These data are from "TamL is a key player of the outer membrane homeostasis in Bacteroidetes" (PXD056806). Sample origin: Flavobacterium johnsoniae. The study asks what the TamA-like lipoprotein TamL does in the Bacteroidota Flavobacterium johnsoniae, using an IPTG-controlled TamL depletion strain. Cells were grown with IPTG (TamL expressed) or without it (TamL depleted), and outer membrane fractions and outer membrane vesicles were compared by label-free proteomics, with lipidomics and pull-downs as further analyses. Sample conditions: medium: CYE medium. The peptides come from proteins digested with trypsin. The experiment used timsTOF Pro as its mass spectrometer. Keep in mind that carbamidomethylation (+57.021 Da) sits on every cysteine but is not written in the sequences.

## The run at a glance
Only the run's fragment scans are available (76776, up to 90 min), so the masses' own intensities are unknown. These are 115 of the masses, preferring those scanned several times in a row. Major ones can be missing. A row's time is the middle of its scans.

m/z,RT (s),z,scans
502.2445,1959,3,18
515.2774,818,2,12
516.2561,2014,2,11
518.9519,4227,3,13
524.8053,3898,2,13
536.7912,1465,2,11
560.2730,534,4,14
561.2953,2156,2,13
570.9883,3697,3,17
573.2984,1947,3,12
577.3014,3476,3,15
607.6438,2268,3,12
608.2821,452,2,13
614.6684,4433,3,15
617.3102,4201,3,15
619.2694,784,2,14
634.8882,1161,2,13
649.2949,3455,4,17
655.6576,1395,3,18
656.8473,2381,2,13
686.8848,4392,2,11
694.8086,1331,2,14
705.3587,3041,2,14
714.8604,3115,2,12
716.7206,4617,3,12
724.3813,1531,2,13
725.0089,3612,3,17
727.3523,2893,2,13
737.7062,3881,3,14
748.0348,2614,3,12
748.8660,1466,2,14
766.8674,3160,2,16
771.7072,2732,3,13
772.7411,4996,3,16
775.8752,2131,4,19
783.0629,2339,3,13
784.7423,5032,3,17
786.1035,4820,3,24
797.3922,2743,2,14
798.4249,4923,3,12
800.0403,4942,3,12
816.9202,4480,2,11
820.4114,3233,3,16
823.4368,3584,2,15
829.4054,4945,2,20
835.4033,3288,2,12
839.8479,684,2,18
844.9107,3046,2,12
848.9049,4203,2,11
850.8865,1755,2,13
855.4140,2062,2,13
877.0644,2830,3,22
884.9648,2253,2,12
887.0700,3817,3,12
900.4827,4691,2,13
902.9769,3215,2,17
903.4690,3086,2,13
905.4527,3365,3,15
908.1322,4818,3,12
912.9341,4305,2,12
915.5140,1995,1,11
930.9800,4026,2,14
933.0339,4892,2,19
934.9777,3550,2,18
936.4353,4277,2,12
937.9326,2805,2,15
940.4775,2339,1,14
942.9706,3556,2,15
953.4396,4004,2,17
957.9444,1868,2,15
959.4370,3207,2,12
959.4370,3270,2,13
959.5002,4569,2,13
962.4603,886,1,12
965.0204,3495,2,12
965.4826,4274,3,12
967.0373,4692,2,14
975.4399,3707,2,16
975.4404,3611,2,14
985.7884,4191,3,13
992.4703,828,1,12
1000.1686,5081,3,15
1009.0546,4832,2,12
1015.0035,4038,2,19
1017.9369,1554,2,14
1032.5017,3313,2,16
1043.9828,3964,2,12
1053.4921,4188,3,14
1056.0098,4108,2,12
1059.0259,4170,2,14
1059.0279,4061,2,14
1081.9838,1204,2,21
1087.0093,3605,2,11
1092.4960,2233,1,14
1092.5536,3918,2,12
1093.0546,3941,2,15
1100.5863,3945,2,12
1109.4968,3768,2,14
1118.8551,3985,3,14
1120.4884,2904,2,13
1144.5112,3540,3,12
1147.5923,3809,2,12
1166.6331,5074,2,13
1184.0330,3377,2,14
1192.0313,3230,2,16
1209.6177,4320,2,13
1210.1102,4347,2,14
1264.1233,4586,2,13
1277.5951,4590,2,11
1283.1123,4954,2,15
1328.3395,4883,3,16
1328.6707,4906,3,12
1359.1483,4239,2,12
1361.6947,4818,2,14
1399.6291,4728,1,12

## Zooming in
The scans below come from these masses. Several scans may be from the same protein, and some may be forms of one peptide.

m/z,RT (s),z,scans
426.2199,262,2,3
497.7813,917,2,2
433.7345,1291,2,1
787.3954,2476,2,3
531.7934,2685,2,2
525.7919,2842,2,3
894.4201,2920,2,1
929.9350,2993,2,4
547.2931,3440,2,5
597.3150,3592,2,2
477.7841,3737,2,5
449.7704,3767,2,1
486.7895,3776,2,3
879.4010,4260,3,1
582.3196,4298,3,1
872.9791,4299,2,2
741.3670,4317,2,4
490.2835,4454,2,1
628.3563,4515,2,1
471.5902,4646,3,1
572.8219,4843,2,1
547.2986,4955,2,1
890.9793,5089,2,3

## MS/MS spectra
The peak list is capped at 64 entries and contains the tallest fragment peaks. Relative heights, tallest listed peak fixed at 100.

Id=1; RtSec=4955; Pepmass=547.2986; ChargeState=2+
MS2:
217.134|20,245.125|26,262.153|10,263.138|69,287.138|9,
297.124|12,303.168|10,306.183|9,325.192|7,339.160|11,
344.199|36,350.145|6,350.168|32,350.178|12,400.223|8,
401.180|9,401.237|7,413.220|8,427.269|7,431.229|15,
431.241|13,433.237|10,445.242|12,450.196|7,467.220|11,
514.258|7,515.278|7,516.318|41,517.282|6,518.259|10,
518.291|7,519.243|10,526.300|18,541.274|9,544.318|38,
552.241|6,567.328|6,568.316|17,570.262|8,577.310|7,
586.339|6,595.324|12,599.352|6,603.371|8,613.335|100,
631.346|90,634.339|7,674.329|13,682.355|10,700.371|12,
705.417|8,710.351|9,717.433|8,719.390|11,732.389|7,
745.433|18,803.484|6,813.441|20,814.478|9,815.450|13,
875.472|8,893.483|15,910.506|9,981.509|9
Marked peaks: y2 263.138 | y3 350.168 | y8 893.483 | b4 445.242 | b5 544.318 | b6 631.346 | y8-18 875.472 | b5-18 526.300 | b6-18 613.335 | b8-18 813.441 | b9-18 910.506 | a5 516.318 | int PFV 344.199 | int SPFV 431.229
Peptide: LSPFVSLSPF
Match probability: 0.99
Other candidates: none in contention
Source protein: DUF3570 domain-containing protein (SAMN05444388_12510, A0A1M5W928)

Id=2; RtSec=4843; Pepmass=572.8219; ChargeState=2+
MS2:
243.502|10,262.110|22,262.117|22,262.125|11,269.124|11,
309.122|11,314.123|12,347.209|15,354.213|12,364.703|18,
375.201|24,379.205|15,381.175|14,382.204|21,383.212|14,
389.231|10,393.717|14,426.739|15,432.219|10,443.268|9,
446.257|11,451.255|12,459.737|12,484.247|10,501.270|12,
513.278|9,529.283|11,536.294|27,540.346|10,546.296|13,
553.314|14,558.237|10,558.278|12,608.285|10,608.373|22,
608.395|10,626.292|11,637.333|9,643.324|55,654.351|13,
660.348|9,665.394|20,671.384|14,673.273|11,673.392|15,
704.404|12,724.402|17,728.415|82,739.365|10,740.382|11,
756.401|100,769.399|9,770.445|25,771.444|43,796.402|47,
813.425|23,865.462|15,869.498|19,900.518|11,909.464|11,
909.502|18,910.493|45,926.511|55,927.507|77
Marked peaks: y7 673.392 | y8 770.445 | b2 262.117 | b3 375.201 | b6 643.324 | b7 756.401 | b8 869.498 | b9 926.511 | b6-17 626.292 | b7-17 739.365 | a3 347.209 | a7 728.415 | int PNG 269.124
Peptide: FNLPNGLLGIS
Match probability: 0.99
Other candidates: none in contention
Source protein: DUF3570 domain-containing protein (SAMN05444388_12510, A0A1M5W928)

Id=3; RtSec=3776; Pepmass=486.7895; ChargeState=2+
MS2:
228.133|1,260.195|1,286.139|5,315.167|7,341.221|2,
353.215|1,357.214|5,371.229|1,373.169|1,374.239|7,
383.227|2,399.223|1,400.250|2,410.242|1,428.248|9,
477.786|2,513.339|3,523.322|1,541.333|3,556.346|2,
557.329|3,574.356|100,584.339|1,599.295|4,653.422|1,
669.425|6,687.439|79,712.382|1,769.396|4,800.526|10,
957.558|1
Marked peaks: y2 260.195 | y3 374.239 | y5 574.356 | y6 687.439 | y7 800.526 | b3 286.139 | b4 399.223 | y3-17 357.214 | y5-18 556.346 | y5-17 557.329 | y6-18 669.425 | a4 371.229 | precursor-18^2 477.786 | int LN 228.133 | int SLN 315.167 | int LNL 341.221 | int ISLN 428.248
Peptide: GDIISLNLK
Match probability: 0.99
Other candidates: none in contention
Source protein: DUF3570 domain-containing protein (SAMN05444388_12510, A0A1M5W928)

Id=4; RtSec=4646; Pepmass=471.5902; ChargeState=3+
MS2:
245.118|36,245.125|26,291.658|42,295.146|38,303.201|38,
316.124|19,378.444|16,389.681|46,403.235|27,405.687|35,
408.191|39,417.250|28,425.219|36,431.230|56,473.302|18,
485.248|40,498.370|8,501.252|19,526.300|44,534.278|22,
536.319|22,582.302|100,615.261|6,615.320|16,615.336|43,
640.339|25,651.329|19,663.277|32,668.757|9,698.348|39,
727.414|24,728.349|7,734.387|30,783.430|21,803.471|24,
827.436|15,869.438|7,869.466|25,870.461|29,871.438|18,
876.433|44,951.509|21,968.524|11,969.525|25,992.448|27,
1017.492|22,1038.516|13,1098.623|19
Marked peaks: y3 485.248 | y4 582.302 | y4^2 291.658 | y7 869.438 | y8 968.524 | y5-18 651.329 | y8-17 951.509 | b5-18 526.300 | int PFY 408.191 | int SPFV 431.230
Peptide: LSPFVSLSPFYR
Match probability: 0.90
Other candidates: none in contention
Source protein: DUF3570 domain-containing protein (SAMN05444388_12510, A0A1M5W928)

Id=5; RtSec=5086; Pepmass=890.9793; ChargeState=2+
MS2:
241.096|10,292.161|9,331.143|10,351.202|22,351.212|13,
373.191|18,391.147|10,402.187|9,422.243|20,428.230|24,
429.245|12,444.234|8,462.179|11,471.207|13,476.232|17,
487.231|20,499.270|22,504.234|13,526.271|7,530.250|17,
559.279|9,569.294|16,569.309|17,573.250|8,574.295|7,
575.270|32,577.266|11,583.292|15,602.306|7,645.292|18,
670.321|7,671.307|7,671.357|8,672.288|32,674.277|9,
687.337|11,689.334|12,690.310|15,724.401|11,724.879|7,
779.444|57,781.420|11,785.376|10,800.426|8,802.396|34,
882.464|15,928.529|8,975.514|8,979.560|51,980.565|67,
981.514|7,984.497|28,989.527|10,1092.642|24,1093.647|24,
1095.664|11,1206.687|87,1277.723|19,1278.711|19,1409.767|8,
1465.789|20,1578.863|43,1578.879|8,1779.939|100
Marked peaks: y3 351.202 | y4 422.243 | y5 569.309 | y7 779.444 | y9 979.560 | y10 1092.642 | y11 1206.687 | y12 1277.723 | y14 1465.789 | y15 1578.879 | b4 373.191 | b5 504.234 | b6 575.270 | b8 802.396 | y14-18^2 724.401 | y14-17^2 724.879 | y15-17^2 781.420 | b7-18 671.307 | b7-17 672.288 | b8-17 785.376 | b10-18 984.497 | a5 476.232 | precursor-17^2 882.464 | y10 M+1 1093.647
Peptide: AMLGMANLSLPIFAGFK
Match probability: 0.99
Other candidates: none in contention
Source protein: Outer membrane protein TolC (SAMN05444388_102476, A0A1M5JCZ8)

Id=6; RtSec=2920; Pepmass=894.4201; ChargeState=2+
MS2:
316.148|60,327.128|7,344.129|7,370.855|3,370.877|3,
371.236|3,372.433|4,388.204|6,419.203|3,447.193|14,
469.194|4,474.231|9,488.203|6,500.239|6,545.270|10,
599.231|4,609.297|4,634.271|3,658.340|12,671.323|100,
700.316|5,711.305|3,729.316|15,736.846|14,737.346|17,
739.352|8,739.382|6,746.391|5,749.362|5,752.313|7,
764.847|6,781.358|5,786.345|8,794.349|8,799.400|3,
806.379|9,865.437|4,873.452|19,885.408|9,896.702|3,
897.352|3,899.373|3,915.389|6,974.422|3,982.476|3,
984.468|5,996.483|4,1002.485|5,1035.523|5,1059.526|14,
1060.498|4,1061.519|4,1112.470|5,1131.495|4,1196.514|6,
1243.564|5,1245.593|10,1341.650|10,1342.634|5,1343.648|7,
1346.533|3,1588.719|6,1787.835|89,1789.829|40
Marked peaks: y4 474.231 | y5 545.270 | y6 658.340 | y9 873.452 | y10 1002.485 | y11 1059.526 | y14 1341.650 | y14^2 671.323 | y15^2 736.846 | y16^2 794.349 | b3 316.148 | b4 447.193 | b7 729.316 | b8 786.345 | b9 915.389 | b13 1243.564 | y8-17 799.400 | y10-18 984.468 | b7-18 711.305 | b12-18 1112.470 | precursor-18^2 885.408 | precursor 1787.835 | int DMP 344.129 | y15^2 M+1 737.346
Peptide: SIDMPGQGEGASLASPDR
Match probability: 0.99
Other candidates: none in contention
Source protein: Outer membrane protein TolC (SAMN05444388_102476, A0A1M5JCZ8)

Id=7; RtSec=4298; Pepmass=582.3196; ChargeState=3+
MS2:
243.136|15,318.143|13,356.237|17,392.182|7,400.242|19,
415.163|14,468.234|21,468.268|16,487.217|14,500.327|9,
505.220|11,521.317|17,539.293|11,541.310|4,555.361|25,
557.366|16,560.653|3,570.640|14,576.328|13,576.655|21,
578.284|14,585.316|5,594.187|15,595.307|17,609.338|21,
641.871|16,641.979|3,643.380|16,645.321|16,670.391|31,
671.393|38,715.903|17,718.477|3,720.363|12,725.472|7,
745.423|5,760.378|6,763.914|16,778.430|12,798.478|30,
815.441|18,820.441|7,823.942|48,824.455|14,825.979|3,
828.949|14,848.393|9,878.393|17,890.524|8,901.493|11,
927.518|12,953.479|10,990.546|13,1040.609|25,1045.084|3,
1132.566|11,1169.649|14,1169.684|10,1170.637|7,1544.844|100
Marked peaks: y5 555.361 | y6 670.391 | y7 798.478 | y8 927.518 | y9 1040.609 | y10 1169.649 | y11^2 641.871 | y13 1544.844 | y13-18^2 763.914 | precursor-18^3 576.328 | precursor-17^3 576.655
Peptide: VTDFIELEKN[+0.9840]GIIPR
Match probability: 0.90
Other candidates: none in contention
Source protein: Outer membrane protein TolC (SAMN05444388_102476, A0A1M5JCZ8)

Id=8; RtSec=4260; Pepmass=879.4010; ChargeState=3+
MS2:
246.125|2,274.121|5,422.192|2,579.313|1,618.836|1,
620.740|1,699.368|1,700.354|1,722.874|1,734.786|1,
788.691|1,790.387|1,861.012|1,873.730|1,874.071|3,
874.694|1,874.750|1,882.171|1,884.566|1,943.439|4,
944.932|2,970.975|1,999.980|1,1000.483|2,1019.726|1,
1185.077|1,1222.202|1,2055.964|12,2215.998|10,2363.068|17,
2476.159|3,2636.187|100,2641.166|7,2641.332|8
Marked peaks: y11^2 618.836 | y16^2 943.439 | y17^2 999.980 | y18 2055.964 | y19 2215.998 | y20 2363.068 | y21 2476.159 | b2 274.121 | y14-17^2 790.387 | a2 246.125 | precursor-17^3 873.730 | precursor 2636.187 | precursor-17^3 M+1 874.071 | y17^2 M+1 1000.483
Peptide: CIFCGLCEEACPKDAIYLTTSK
Match probability: 0.90
Other candidates: none in contention
Source protein: NADH-quinone oxidoreductase subunit I (nuoI, A0A1M5H5T6)

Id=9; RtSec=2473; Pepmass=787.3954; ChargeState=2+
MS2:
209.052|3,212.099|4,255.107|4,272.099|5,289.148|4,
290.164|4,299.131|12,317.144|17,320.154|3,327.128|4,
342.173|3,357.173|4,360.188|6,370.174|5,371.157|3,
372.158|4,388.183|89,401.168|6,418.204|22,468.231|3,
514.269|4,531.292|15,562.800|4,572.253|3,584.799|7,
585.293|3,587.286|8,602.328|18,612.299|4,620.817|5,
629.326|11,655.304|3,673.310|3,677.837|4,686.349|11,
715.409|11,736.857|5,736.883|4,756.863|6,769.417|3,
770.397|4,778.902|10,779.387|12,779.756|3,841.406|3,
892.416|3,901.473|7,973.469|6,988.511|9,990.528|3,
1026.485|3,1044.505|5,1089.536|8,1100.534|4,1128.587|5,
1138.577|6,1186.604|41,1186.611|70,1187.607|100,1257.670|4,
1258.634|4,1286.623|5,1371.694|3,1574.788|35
Marked peaks: y3 418.204 | y4 531.292 | y5 602.328 | y6 715.409 | y8 901.473 | y9 988.511 | y10 1089.536 | y11 1186.604 | y12^2 629.326 | y13 1371.694 | y13^2 686.349 | y14^2 736.883 | b3 317.144 | b4 388.183 | b7 673.310 | y4-17 514.269 | y5-17 585.293 | y7-17 769.417 | y11-18^2 584.799 | y12-17^2 620.817 | y13-17^2 677.837 | b3-18 299.131 | b4-18 370.174 | b4-17 371.157 | b7-18 655.304 | b11-17 1026.485 | b12-18 1138.577 | a3 289.148 | a4 360.188 | int PTSD 401.168
Peptide: TTNAPTSDALALENR
Match probability: 0.99
Other candidates: none in contention
Source protein: Outer membrane protein TolC (SAMN05444388_102476, A0A1M5JCZ8)

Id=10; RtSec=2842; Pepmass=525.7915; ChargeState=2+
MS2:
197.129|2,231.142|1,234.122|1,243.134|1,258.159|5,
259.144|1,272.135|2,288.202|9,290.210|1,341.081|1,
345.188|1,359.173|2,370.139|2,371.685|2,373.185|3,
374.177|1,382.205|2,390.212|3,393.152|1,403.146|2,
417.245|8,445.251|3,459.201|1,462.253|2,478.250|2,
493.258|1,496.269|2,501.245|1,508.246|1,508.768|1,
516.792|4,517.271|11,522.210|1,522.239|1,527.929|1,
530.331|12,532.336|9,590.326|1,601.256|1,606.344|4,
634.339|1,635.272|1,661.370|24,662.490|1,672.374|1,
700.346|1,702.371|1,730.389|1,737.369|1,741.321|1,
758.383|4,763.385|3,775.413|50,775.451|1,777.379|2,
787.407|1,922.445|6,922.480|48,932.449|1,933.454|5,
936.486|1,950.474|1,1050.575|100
Marked peaks: y2 288.202 | y3 417.245 | y4 530.331 | y5 661.370 | y6 775.413 | y7 922.480 | b3 390.212 | b5 634.339 | b6 763.385 | y6-17 758.383 | b2-18 258.159 | b2-17 259.144 | b3-17 373.185 | a5 606.344 | precursor 1050.575 | int IE 243.134 | int NMI 359.173 | int MIE 374.177
Peptide: KFNMIEIR
Match probability: 0.99
Other candidates: none in contention
Source protein: DUF3570 domain-containing protein (SAMN05444388_12510, A0A1M5W928)

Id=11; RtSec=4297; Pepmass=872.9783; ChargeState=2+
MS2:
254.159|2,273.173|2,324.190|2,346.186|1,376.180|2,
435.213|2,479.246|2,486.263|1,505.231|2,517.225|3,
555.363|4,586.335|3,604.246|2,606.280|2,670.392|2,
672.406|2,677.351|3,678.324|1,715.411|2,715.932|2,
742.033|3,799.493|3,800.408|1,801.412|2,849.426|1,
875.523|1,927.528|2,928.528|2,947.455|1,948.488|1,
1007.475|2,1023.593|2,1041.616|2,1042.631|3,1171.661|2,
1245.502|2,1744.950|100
The same neutral mass as scan 7, at another charge and at about the same time. Recurring here: scan 7's y5, y6 and y8.
Marked peaks: y5 555.363 | y6 670.392 | y8 927.528 | y12^2 715.411 | y9-17 1023.593 | precursor 1744.950
Peptide: VTDFIELEKN[+0.9840]GIIPR
Match probability: 0.90
Other candidates: none in contention
Source protein: Outer membrane protein TolC (SAMN05444388_102476, A0A1M5JCZ8)

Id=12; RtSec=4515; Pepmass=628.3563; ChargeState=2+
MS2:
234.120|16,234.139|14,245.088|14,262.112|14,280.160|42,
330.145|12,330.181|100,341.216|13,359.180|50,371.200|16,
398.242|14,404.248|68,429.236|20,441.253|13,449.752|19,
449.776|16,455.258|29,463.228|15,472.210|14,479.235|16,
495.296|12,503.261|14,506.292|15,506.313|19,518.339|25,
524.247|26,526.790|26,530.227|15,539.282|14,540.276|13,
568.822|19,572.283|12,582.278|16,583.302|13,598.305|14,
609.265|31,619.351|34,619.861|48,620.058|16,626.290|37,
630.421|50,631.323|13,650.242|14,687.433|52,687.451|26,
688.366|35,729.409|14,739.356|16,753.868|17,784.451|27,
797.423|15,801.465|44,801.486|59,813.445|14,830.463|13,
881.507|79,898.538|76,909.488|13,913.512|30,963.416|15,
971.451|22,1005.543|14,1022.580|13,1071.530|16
Marked peaks: y4 404.248 | y6 630.421 | y7 687.433 | y8 801.486 | y9 898.538 | y9^2 449.776 | y10^2 506.313 | b2 245.088 | b6 626.290 | b9 909.488 | b10 1022.580 | y8-17 784.451 | y9-17 881.507 | y9-17^2 441.253 | b6-17 609.265 | b10-17 1005.543 | a3 330.181 | precursor-18^2 619.351 | int NGLL 398.242 | int PNGLL 495.296
Peptide: FN[-17.0265]LPNGLLGISK
Match probability: 0.75
Other candidates: none in contention
Source protein: DUF3570 domain-containing protein (SAMN05444388_12510, A0A1M5W928), if the peptide is right

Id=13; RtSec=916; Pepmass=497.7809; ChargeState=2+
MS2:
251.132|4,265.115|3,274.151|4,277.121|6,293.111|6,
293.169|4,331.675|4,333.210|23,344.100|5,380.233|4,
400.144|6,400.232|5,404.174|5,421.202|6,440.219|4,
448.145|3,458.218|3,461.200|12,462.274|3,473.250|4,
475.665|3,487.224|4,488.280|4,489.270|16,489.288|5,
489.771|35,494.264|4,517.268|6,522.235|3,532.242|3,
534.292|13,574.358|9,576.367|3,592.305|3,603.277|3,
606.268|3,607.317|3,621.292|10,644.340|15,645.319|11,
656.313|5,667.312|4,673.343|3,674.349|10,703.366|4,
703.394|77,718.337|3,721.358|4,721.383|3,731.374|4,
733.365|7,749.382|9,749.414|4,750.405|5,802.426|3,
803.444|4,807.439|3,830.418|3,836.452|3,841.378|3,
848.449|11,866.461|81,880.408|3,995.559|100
Marked peaks: y3 333.210 | y5 574.358 | y6 703.394 | y7 866.461 | b3 421.202 | b4 534.292 | b5^2 331.675 | b6 749.382 | b7 848.449 | b2-18 274.151 | b3-17 404.174 | b4-17 517.268 | b5-18 644.340 | b5-17 645.319 | b6-18 731.374 | a6 721.383 | precursor-17^2 489.270 | int YE-28 265.115 | int YE 293.111
Peptide: KYELQSVK
Match probability: 0.99
Other candidates: none in contention
Source protein: Outer membrane protein TolC (SAMN05444388_102476, A0A1M5JCZ8)

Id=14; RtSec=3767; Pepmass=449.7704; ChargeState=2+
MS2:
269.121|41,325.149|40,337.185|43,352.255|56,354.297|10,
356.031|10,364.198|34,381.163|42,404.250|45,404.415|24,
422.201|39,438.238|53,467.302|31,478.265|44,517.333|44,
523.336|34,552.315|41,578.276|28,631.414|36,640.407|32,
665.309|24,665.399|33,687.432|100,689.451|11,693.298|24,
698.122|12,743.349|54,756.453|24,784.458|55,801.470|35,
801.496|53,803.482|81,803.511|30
Marked peaks: y4 404.250 | y5 517.333 | y7 687.432 | y8 801.470 | b3 269.121 | b6 552.315 | b7 665.399 | y8-17 784.458 | b4-18 364.198 | b5-17 478.265
Peptide: PNGLLGISK
Match probability: 0.99
Other candidates: none in contention
Source protein: DUF3570 domain-containing protein (SAMN05444388_12510, A0A1M5W928)

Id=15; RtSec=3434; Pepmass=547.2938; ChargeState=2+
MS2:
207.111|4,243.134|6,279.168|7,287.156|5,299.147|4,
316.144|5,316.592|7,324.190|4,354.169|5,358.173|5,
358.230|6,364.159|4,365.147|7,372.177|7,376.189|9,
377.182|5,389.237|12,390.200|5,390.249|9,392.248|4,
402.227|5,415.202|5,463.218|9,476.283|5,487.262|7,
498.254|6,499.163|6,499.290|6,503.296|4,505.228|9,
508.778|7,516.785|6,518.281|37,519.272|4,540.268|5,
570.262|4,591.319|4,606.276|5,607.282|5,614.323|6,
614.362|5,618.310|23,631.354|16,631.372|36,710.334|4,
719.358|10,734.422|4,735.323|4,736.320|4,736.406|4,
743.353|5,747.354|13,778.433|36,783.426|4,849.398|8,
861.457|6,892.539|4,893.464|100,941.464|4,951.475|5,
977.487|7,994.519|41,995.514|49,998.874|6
Compared with scan 7, this peptide measures about 651.36 Da lighter. Moved by the same mass: that scan's y9 to 389.237 (y3 here), y10 to 518.281 (y4 here), y13 to 893.464 (y7 here).
Marked peaks: y3 389.237 | y4 518.281 | y5 631.372 | y6 778.433 | y7 893.464 | y8 994.519 | b4 463.218 | y8-17 977.487 | int IE 243.134 | int ELE-18 354.169 | int ELE 372.177 | int DFI 376.189 | int FIE 390.200 | int DFIE 505.228 | y8 M+1 995.514
Peptide: VTDFIELEK
Match probability: 0.99
Other candidates: none in contention
Source protein: Outer membrane protein TolC (SAMN05444388_102476, A0A1M5JCZ8)

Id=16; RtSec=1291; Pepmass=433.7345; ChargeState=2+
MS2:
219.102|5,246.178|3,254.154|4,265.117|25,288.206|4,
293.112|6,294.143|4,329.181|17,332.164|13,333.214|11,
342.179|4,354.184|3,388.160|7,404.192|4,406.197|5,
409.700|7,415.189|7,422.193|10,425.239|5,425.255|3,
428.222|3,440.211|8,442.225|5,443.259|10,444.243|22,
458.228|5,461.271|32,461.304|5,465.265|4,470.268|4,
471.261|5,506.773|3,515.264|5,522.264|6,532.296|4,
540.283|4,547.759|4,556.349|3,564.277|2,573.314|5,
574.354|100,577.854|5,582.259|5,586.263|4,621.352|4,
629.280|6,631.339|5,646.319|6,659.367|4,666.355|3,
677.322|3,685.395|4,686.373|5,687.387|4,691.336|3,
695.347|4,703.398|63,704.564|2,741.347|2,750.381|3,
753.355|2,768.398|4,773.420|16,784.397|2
Against scan 13, this peptide measures about 128.09 Da lighter. Shared peaks include scan 13's y3, y5 and y6. Shifted by that mass: that scan's b3 to 293.112 (b2 here), b4 to 406.197 (b3 here).
Marked peaks: y2 246.178 | y3 333.214 | y4 461.271 | y5 574.354 | y6 703.398 | b2 293.112 | b3 406.197 | y4-18 443.259 | y4-17 444.243 | y5-18 556.349 | y6-18 685.395 | y6-17 686.373 | a2 265.117 | int LQS 329.181
Peptide: YELQSVK
Match probability: 0.99
Other candidates: none in contention
Source protein: Outer membrane protein TolC (SAMN05444388_102476, A0A1M5JCZ8)

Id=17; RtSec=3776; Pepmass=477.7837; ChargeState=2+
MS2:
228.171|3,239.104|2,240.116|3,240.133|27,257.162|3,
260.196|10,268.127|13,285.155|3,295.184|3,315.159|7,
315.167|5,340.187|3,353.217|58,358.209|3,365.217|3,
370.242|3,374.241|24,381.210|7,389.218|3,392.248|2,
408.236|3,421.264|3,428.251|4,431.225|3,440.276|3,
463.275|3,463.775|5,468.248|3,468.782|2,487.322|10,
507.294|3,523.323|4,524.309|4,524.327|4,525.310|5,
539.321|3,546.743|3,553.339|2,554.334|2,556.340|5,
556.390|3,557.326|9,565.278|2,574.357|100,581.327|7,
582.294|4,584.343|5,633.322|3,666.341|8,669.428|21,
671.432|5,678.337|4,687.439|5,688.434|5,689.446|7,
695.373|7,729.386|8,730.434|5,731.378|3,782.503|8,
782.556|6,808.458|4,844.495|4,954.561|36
Relative to scan 3, the neutral mass is about 18.01 Da lighter. Shared peaks include scan 3's y2, y3, y5 and y6. Moved by the same mass: that scan's b3 to 268.127, b4 to 381.210.
Marked peaks: y2 260.196 | y3 374.241 | y4 487.322 | y5 574.357 | y6 687.439 | b3 268.127 | b4 381.210 | b5 468.248 | b6 581.327 | b7 695.373 | b8 808.458 | y5-18 556.340 | y5-17 557.326 | y6-18 669.428 | y7-18 782.503 | y7-17^2 392.248 | y8-18^2 440.276 | b7-17 678.337 | a3 240.133 | a4 353.217 | precursor-18^2 468.782 | precursor 954.561 | int SLN 315.167 | int ISLN 428.251
Peptide: GD[-18.0106]IISLNLK
Match probability: 0.80
Other candidates: none in contention
Source protein: DUF3570 domain-containing protein (SAMN05444388_12510, A0A1M5W928), if the peptide is right

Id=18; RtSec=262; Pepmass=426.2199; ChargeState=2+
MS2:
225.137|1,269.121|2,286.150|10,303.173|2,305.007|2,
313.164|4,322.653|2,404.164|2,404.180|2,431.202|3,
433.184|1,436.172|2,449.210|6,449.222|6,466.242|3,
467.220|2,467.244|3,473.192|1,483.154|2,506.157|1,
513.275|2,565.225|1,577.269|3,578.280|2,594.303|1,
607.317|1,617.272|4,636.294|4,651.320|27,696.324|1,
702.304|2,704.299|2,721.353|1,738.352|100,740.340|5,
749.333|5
Marked peaks: y2 303.173 | y3 466.242 | y4 594.303 | y5 651.320 | y6 738.352 | y2-17 286.150 | y3-17 449.210 | y4-17 577.269
Peptide: ISGQYQR
Match probability: 0.99
Other candidates: none in contention
Source protein: Outer membrane protein TolC (SAMN05444388_102476, A0A1M5JCZ8)

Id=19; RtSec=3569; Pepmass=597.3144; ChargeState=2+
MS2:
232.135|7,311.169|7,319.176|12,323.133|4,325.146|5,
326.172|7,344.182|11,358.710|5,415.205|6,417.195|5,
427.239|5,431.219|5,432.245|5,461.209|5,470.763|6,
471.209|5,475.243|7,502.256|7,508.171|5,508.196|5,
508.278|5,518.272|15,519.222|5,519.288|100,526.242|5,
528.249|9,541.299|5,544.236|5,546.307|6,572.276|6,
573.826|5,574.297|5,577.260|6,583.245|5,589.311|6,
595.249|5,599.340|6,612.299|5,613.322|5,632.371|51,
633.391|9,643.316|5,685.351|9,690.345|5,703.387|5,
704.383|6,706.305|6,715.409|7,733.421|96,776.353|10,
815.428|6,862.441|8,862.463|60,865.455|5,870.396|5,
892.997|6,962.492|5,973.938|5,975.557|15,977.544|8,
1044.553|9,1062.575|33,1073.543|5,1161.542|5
Marked peaks: y3 319.176 | y5 519.288 | y6 632.371 | y7 733.421 | y8 862.463 | y9 975.557 | y10 1062.575 | b4 461.209 | b9 962.492 | y5-17 502.256 | y7-18 715.409 | y10-18 1044.553 | b5-18 544.236 | int IET-18 326.172 | int IET 344.182
Peptide: MSIETISLSGR
Match probability: 0.99
Other candidates: none in contention
Source protein: NADH-quinone oxidoreductase subunit I (nuoI, A0A1M5H5T6)

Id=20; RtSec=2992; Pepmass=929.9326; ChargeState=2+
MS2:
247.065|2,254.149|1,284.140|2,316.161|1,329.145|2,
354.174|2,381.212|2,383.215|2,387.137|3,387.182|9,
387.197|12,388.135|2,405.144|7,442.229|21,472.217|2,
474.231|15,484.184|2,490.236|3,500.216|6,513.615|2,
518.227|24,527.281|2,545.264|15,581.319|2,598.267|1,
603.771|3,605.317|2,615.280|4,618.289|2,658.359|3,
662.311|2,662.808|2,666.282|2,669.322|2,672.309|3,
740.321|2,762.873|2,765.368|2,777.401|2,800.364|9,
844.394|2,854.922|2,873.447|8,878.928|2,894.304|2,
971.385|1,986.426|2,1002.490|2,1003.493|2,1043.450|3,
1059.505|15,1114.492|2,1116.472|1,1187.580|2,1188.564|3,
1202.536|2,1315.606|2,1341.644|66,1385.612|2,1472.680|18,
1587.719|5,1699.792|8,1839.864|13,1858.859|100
Against scan 6, the neutral mass is about 71.02 Da heavier. Recurring here: scan 6's y4, y5, y9, y10, y11 and y14. Shifted by that mass: scan 6's b3 to 387.182 (b4 here), b4 to 518.227 (b5 here), b9 to 986.426 (b10 here).
Marked peaks: y3 387.197 | y4 474.231 | y5 545.264 | y6 658.359 | y9 873.447 | y10 1002.490 | y11 1059.505 | y12 1187.580 | y14 1341.644 | y16 1587.719 | b4 387.182 | b5 518.227 | b6 615.280 | b7 672.309 | b8 800.364 | b10 986.426 | b11 1043.450 | b12 1114.492 | b15 1385.612 | b16 1472.680 | y14-18^2 662.311 | y14-17^2 662.808 | b3-18 254.149 | b5-18 500.216 | a5 490.236 | precursor 1858.859
Peptide: ASIDMPGQGEGASLASPDR
Match probability: 0.99
Other candidates: none in contention
Source protein: Outer membrane protein TolC (SAMN05444388_102476, A0A1M5JCZ8)

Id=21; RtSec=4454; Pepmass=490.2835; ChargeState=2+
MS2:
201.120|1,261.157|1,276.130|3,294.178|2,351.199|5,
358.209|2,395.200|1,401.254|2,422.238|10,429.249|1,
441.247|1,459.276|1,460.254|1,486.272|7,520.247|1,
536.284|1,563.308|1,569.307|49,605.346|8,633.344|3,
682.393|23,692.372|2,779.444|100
Marked peaks: y2 294.178 | y3 351.199 | y4 422.238 | y5 569.307 | y6 682.393 | y7 779.444 | b2 201.120 | int IF 261.157 | int PIF 358.209 | int PIFA 429.249 | int PIFAG 486.272
Peptide: SLPIFAGFK
Match probability: 0.50
Other candidates: SLPLFAGFK (prob. 0.50)
I/L variants: identical fragment masses.
Source protein: Outer membrane protein TolC (SAMN05444388_102476, A0A1M5JCZ8)

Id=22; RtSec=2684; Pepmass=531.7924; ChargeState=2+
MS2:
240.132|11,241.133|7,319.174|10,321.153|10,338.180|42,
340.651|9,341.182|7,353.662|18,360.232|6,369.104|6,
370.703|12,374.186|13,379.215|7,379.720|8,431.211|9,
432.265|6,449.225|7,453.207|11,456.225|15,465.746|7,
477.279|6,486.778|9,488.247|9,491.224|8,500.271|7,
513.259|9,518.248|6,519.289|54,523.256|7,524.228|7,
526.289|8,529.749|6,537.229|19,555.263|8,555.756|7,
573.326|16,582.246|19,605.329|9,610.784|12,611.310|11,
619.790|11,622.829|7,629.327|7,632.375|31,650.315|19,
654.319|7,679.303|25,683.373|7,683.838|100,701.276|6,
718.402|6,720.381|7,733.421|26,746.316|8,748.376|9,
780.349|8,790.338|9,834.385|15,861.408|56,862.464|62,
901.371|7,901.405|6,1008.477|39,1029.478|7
Relative to scan 19, this peptide measures about 131.04 Da lighter. Shared peaks include that scan's y3, y5, y6, y7 and y8.
Marked peaks: y3 319.174 | y4 432.265 | y5 519.289 | y6 632.375 | y7 733.421 | y8 862.464 | b4 431.211 | b5-18 526.289
Peptide: SIETISLSGR
Match probability: 0.99
Other candidates: none in contention
Source protein: NADH-quinone oxidoreductase subunit I (nuoI, A0A1M5H5T6)

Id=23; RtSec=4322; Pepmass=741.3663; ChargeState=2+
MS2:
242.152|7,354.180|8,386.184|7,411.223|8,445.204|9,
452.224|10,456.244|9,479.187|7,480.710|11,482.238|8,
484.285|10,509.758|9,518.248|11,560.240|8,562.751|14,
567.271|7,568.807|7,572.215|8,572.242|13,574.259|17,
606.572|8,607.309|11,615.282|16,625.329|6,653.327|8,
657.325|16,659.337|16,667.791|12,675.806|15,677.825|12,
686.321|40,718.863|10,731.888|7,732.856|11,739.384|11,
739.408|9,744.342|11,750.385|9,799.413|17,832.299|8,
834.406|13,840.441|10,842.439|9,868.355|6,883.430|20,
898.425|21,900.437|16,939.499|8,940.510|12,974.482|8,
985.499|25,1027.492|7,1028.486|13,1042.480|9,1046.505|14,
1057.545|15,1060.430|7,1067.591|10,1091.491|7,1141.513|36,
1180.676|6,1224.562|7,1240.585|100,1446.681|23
Marked peaks: y7 898.425 | y8 1027.492 | y9 1141.513 | y10 1240.585 | b2 242.152 | y9-17^2 562.751 | y11-18^2 675.806 | b5-17 567.271 | precursor-17^2 732.856
Peptide: IQVNEDDFFNLK
Match probability: 0.90
Other candidates: none in contention
Source protein: Outer membrane protein TolC (SAMN05444388_102476, A0A1M5JCZ8)

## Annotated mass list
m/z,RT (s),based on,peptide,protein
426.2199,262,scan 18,ISGQYQR,Outer membrane protein TolC (A0A1M5JCZ8)
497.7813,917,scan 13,KYELQSVK,Outer membrane protein TolC (A0A1M5JCZ8)
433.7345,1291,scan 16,YELQSVK,Outer membrane protein TolC (A0A1M5JCZ8)
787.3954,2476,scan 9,TTNAPTSDALALENR,Outer membrane protein TolC (A0A1M5JCZ8)
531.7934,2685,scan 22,SIETISLSGR,nuoI
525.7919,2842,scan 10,KFNMIEIR,DUF3570 domain-containing protein (A0A1M5W928)
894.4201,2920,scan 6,SIDMPGQGEGASLASPDR,Outer membrane protein TolC (A0A1M5JCZ8)
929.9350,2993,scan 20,ASIDMPGQGEGASLASPDR,Outer membrane protein TolC (A0A1M5JCZ8)
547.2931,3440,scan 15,VTDFIELEK,Outer membrane protein TolC (A0A1M5JCZ8)
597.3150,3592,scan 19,MSIETISLSGR,nuoI
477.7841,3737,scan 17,GD[-18.0106]IISLNLK (uncertain),"DUF3570 domain-containing protein (A0A1M5W928), if the peptide is right"
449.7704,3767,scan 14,PNGLLGISK,DUF3570 domain-containing protein (A0A1M5W928)
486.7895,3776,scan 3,GDIISLNLK,DUF3570 domain-containing protein (A0A1M5W928)
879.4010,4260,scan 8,CIFCGLCEEACPKDAIYLTTSK,nuoI
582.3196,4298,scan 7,VTDFIELEKN[+0.9840]GIIPR,Outer membrane protein TolC (A0A1M5JCZ8)
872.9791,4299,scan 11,VTDFIELEKN[+0.9840]GIIPR,Outer membrane protein TolC (A0A1M5JCZ8)
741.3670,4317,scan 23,IQVNEDDFFNLK,Outer membrane protein TolC (A0A1M5JCZ8)
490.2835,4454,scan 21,SLPIFAGFK (I or L uncertain),Outer membrane protein TolC (A0A1M5JCZ8)
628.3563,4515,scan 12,FN[-17.0265]LPNGLLGISK (uncertain),"DUF3570 domain-containing protein (A0A1M5W928), if the peptide is right"
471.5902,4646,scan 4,LSPFVSLSPFYR,DUF3570 domain-containing protein (A0A1M5W928)
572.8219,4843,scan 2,FNLPNGLLGIS,DUF3570 domain-containing protein (A0A1M5W928)
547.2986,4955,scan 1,LSPFVSLSPF,DUF3570 domain-containing protein (A0A1M5W928)
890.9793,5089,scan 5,AMLGMANLSLPIFAGFK,Outer membrane protein TolC (A0A1M5JCZ8)

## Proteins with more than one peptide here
- Scans 1, 2, 3, 4, 10 and 14: 6 peptides of DUF3570 domain-containing protein (SAMN05444388_12510, A0A1M5W928). These scans cover residues 298-309, 352-370 and 382-390 of its 392 residues. Scans 12 and 17 may belong here too.
- Scans 5, 6, 7, 9, 11, 13, 15, 16, 18, 20, 21 and 23: 11 peptides of Outer membrane protein TolC (SAMN05444388_102476, A0A1M5JCZ8). These scans cover residues 54-61, 70-76, 80-115, 173-187 and 230-256 of its 439 residues.
- Scans 8, 19 and 22: 3 peptides of NADH-quinone oxidoreductase subunit I (nuoI, A0A1M5H5T6). These scans cover residues 1-11 and 124-145 of its 181 residues.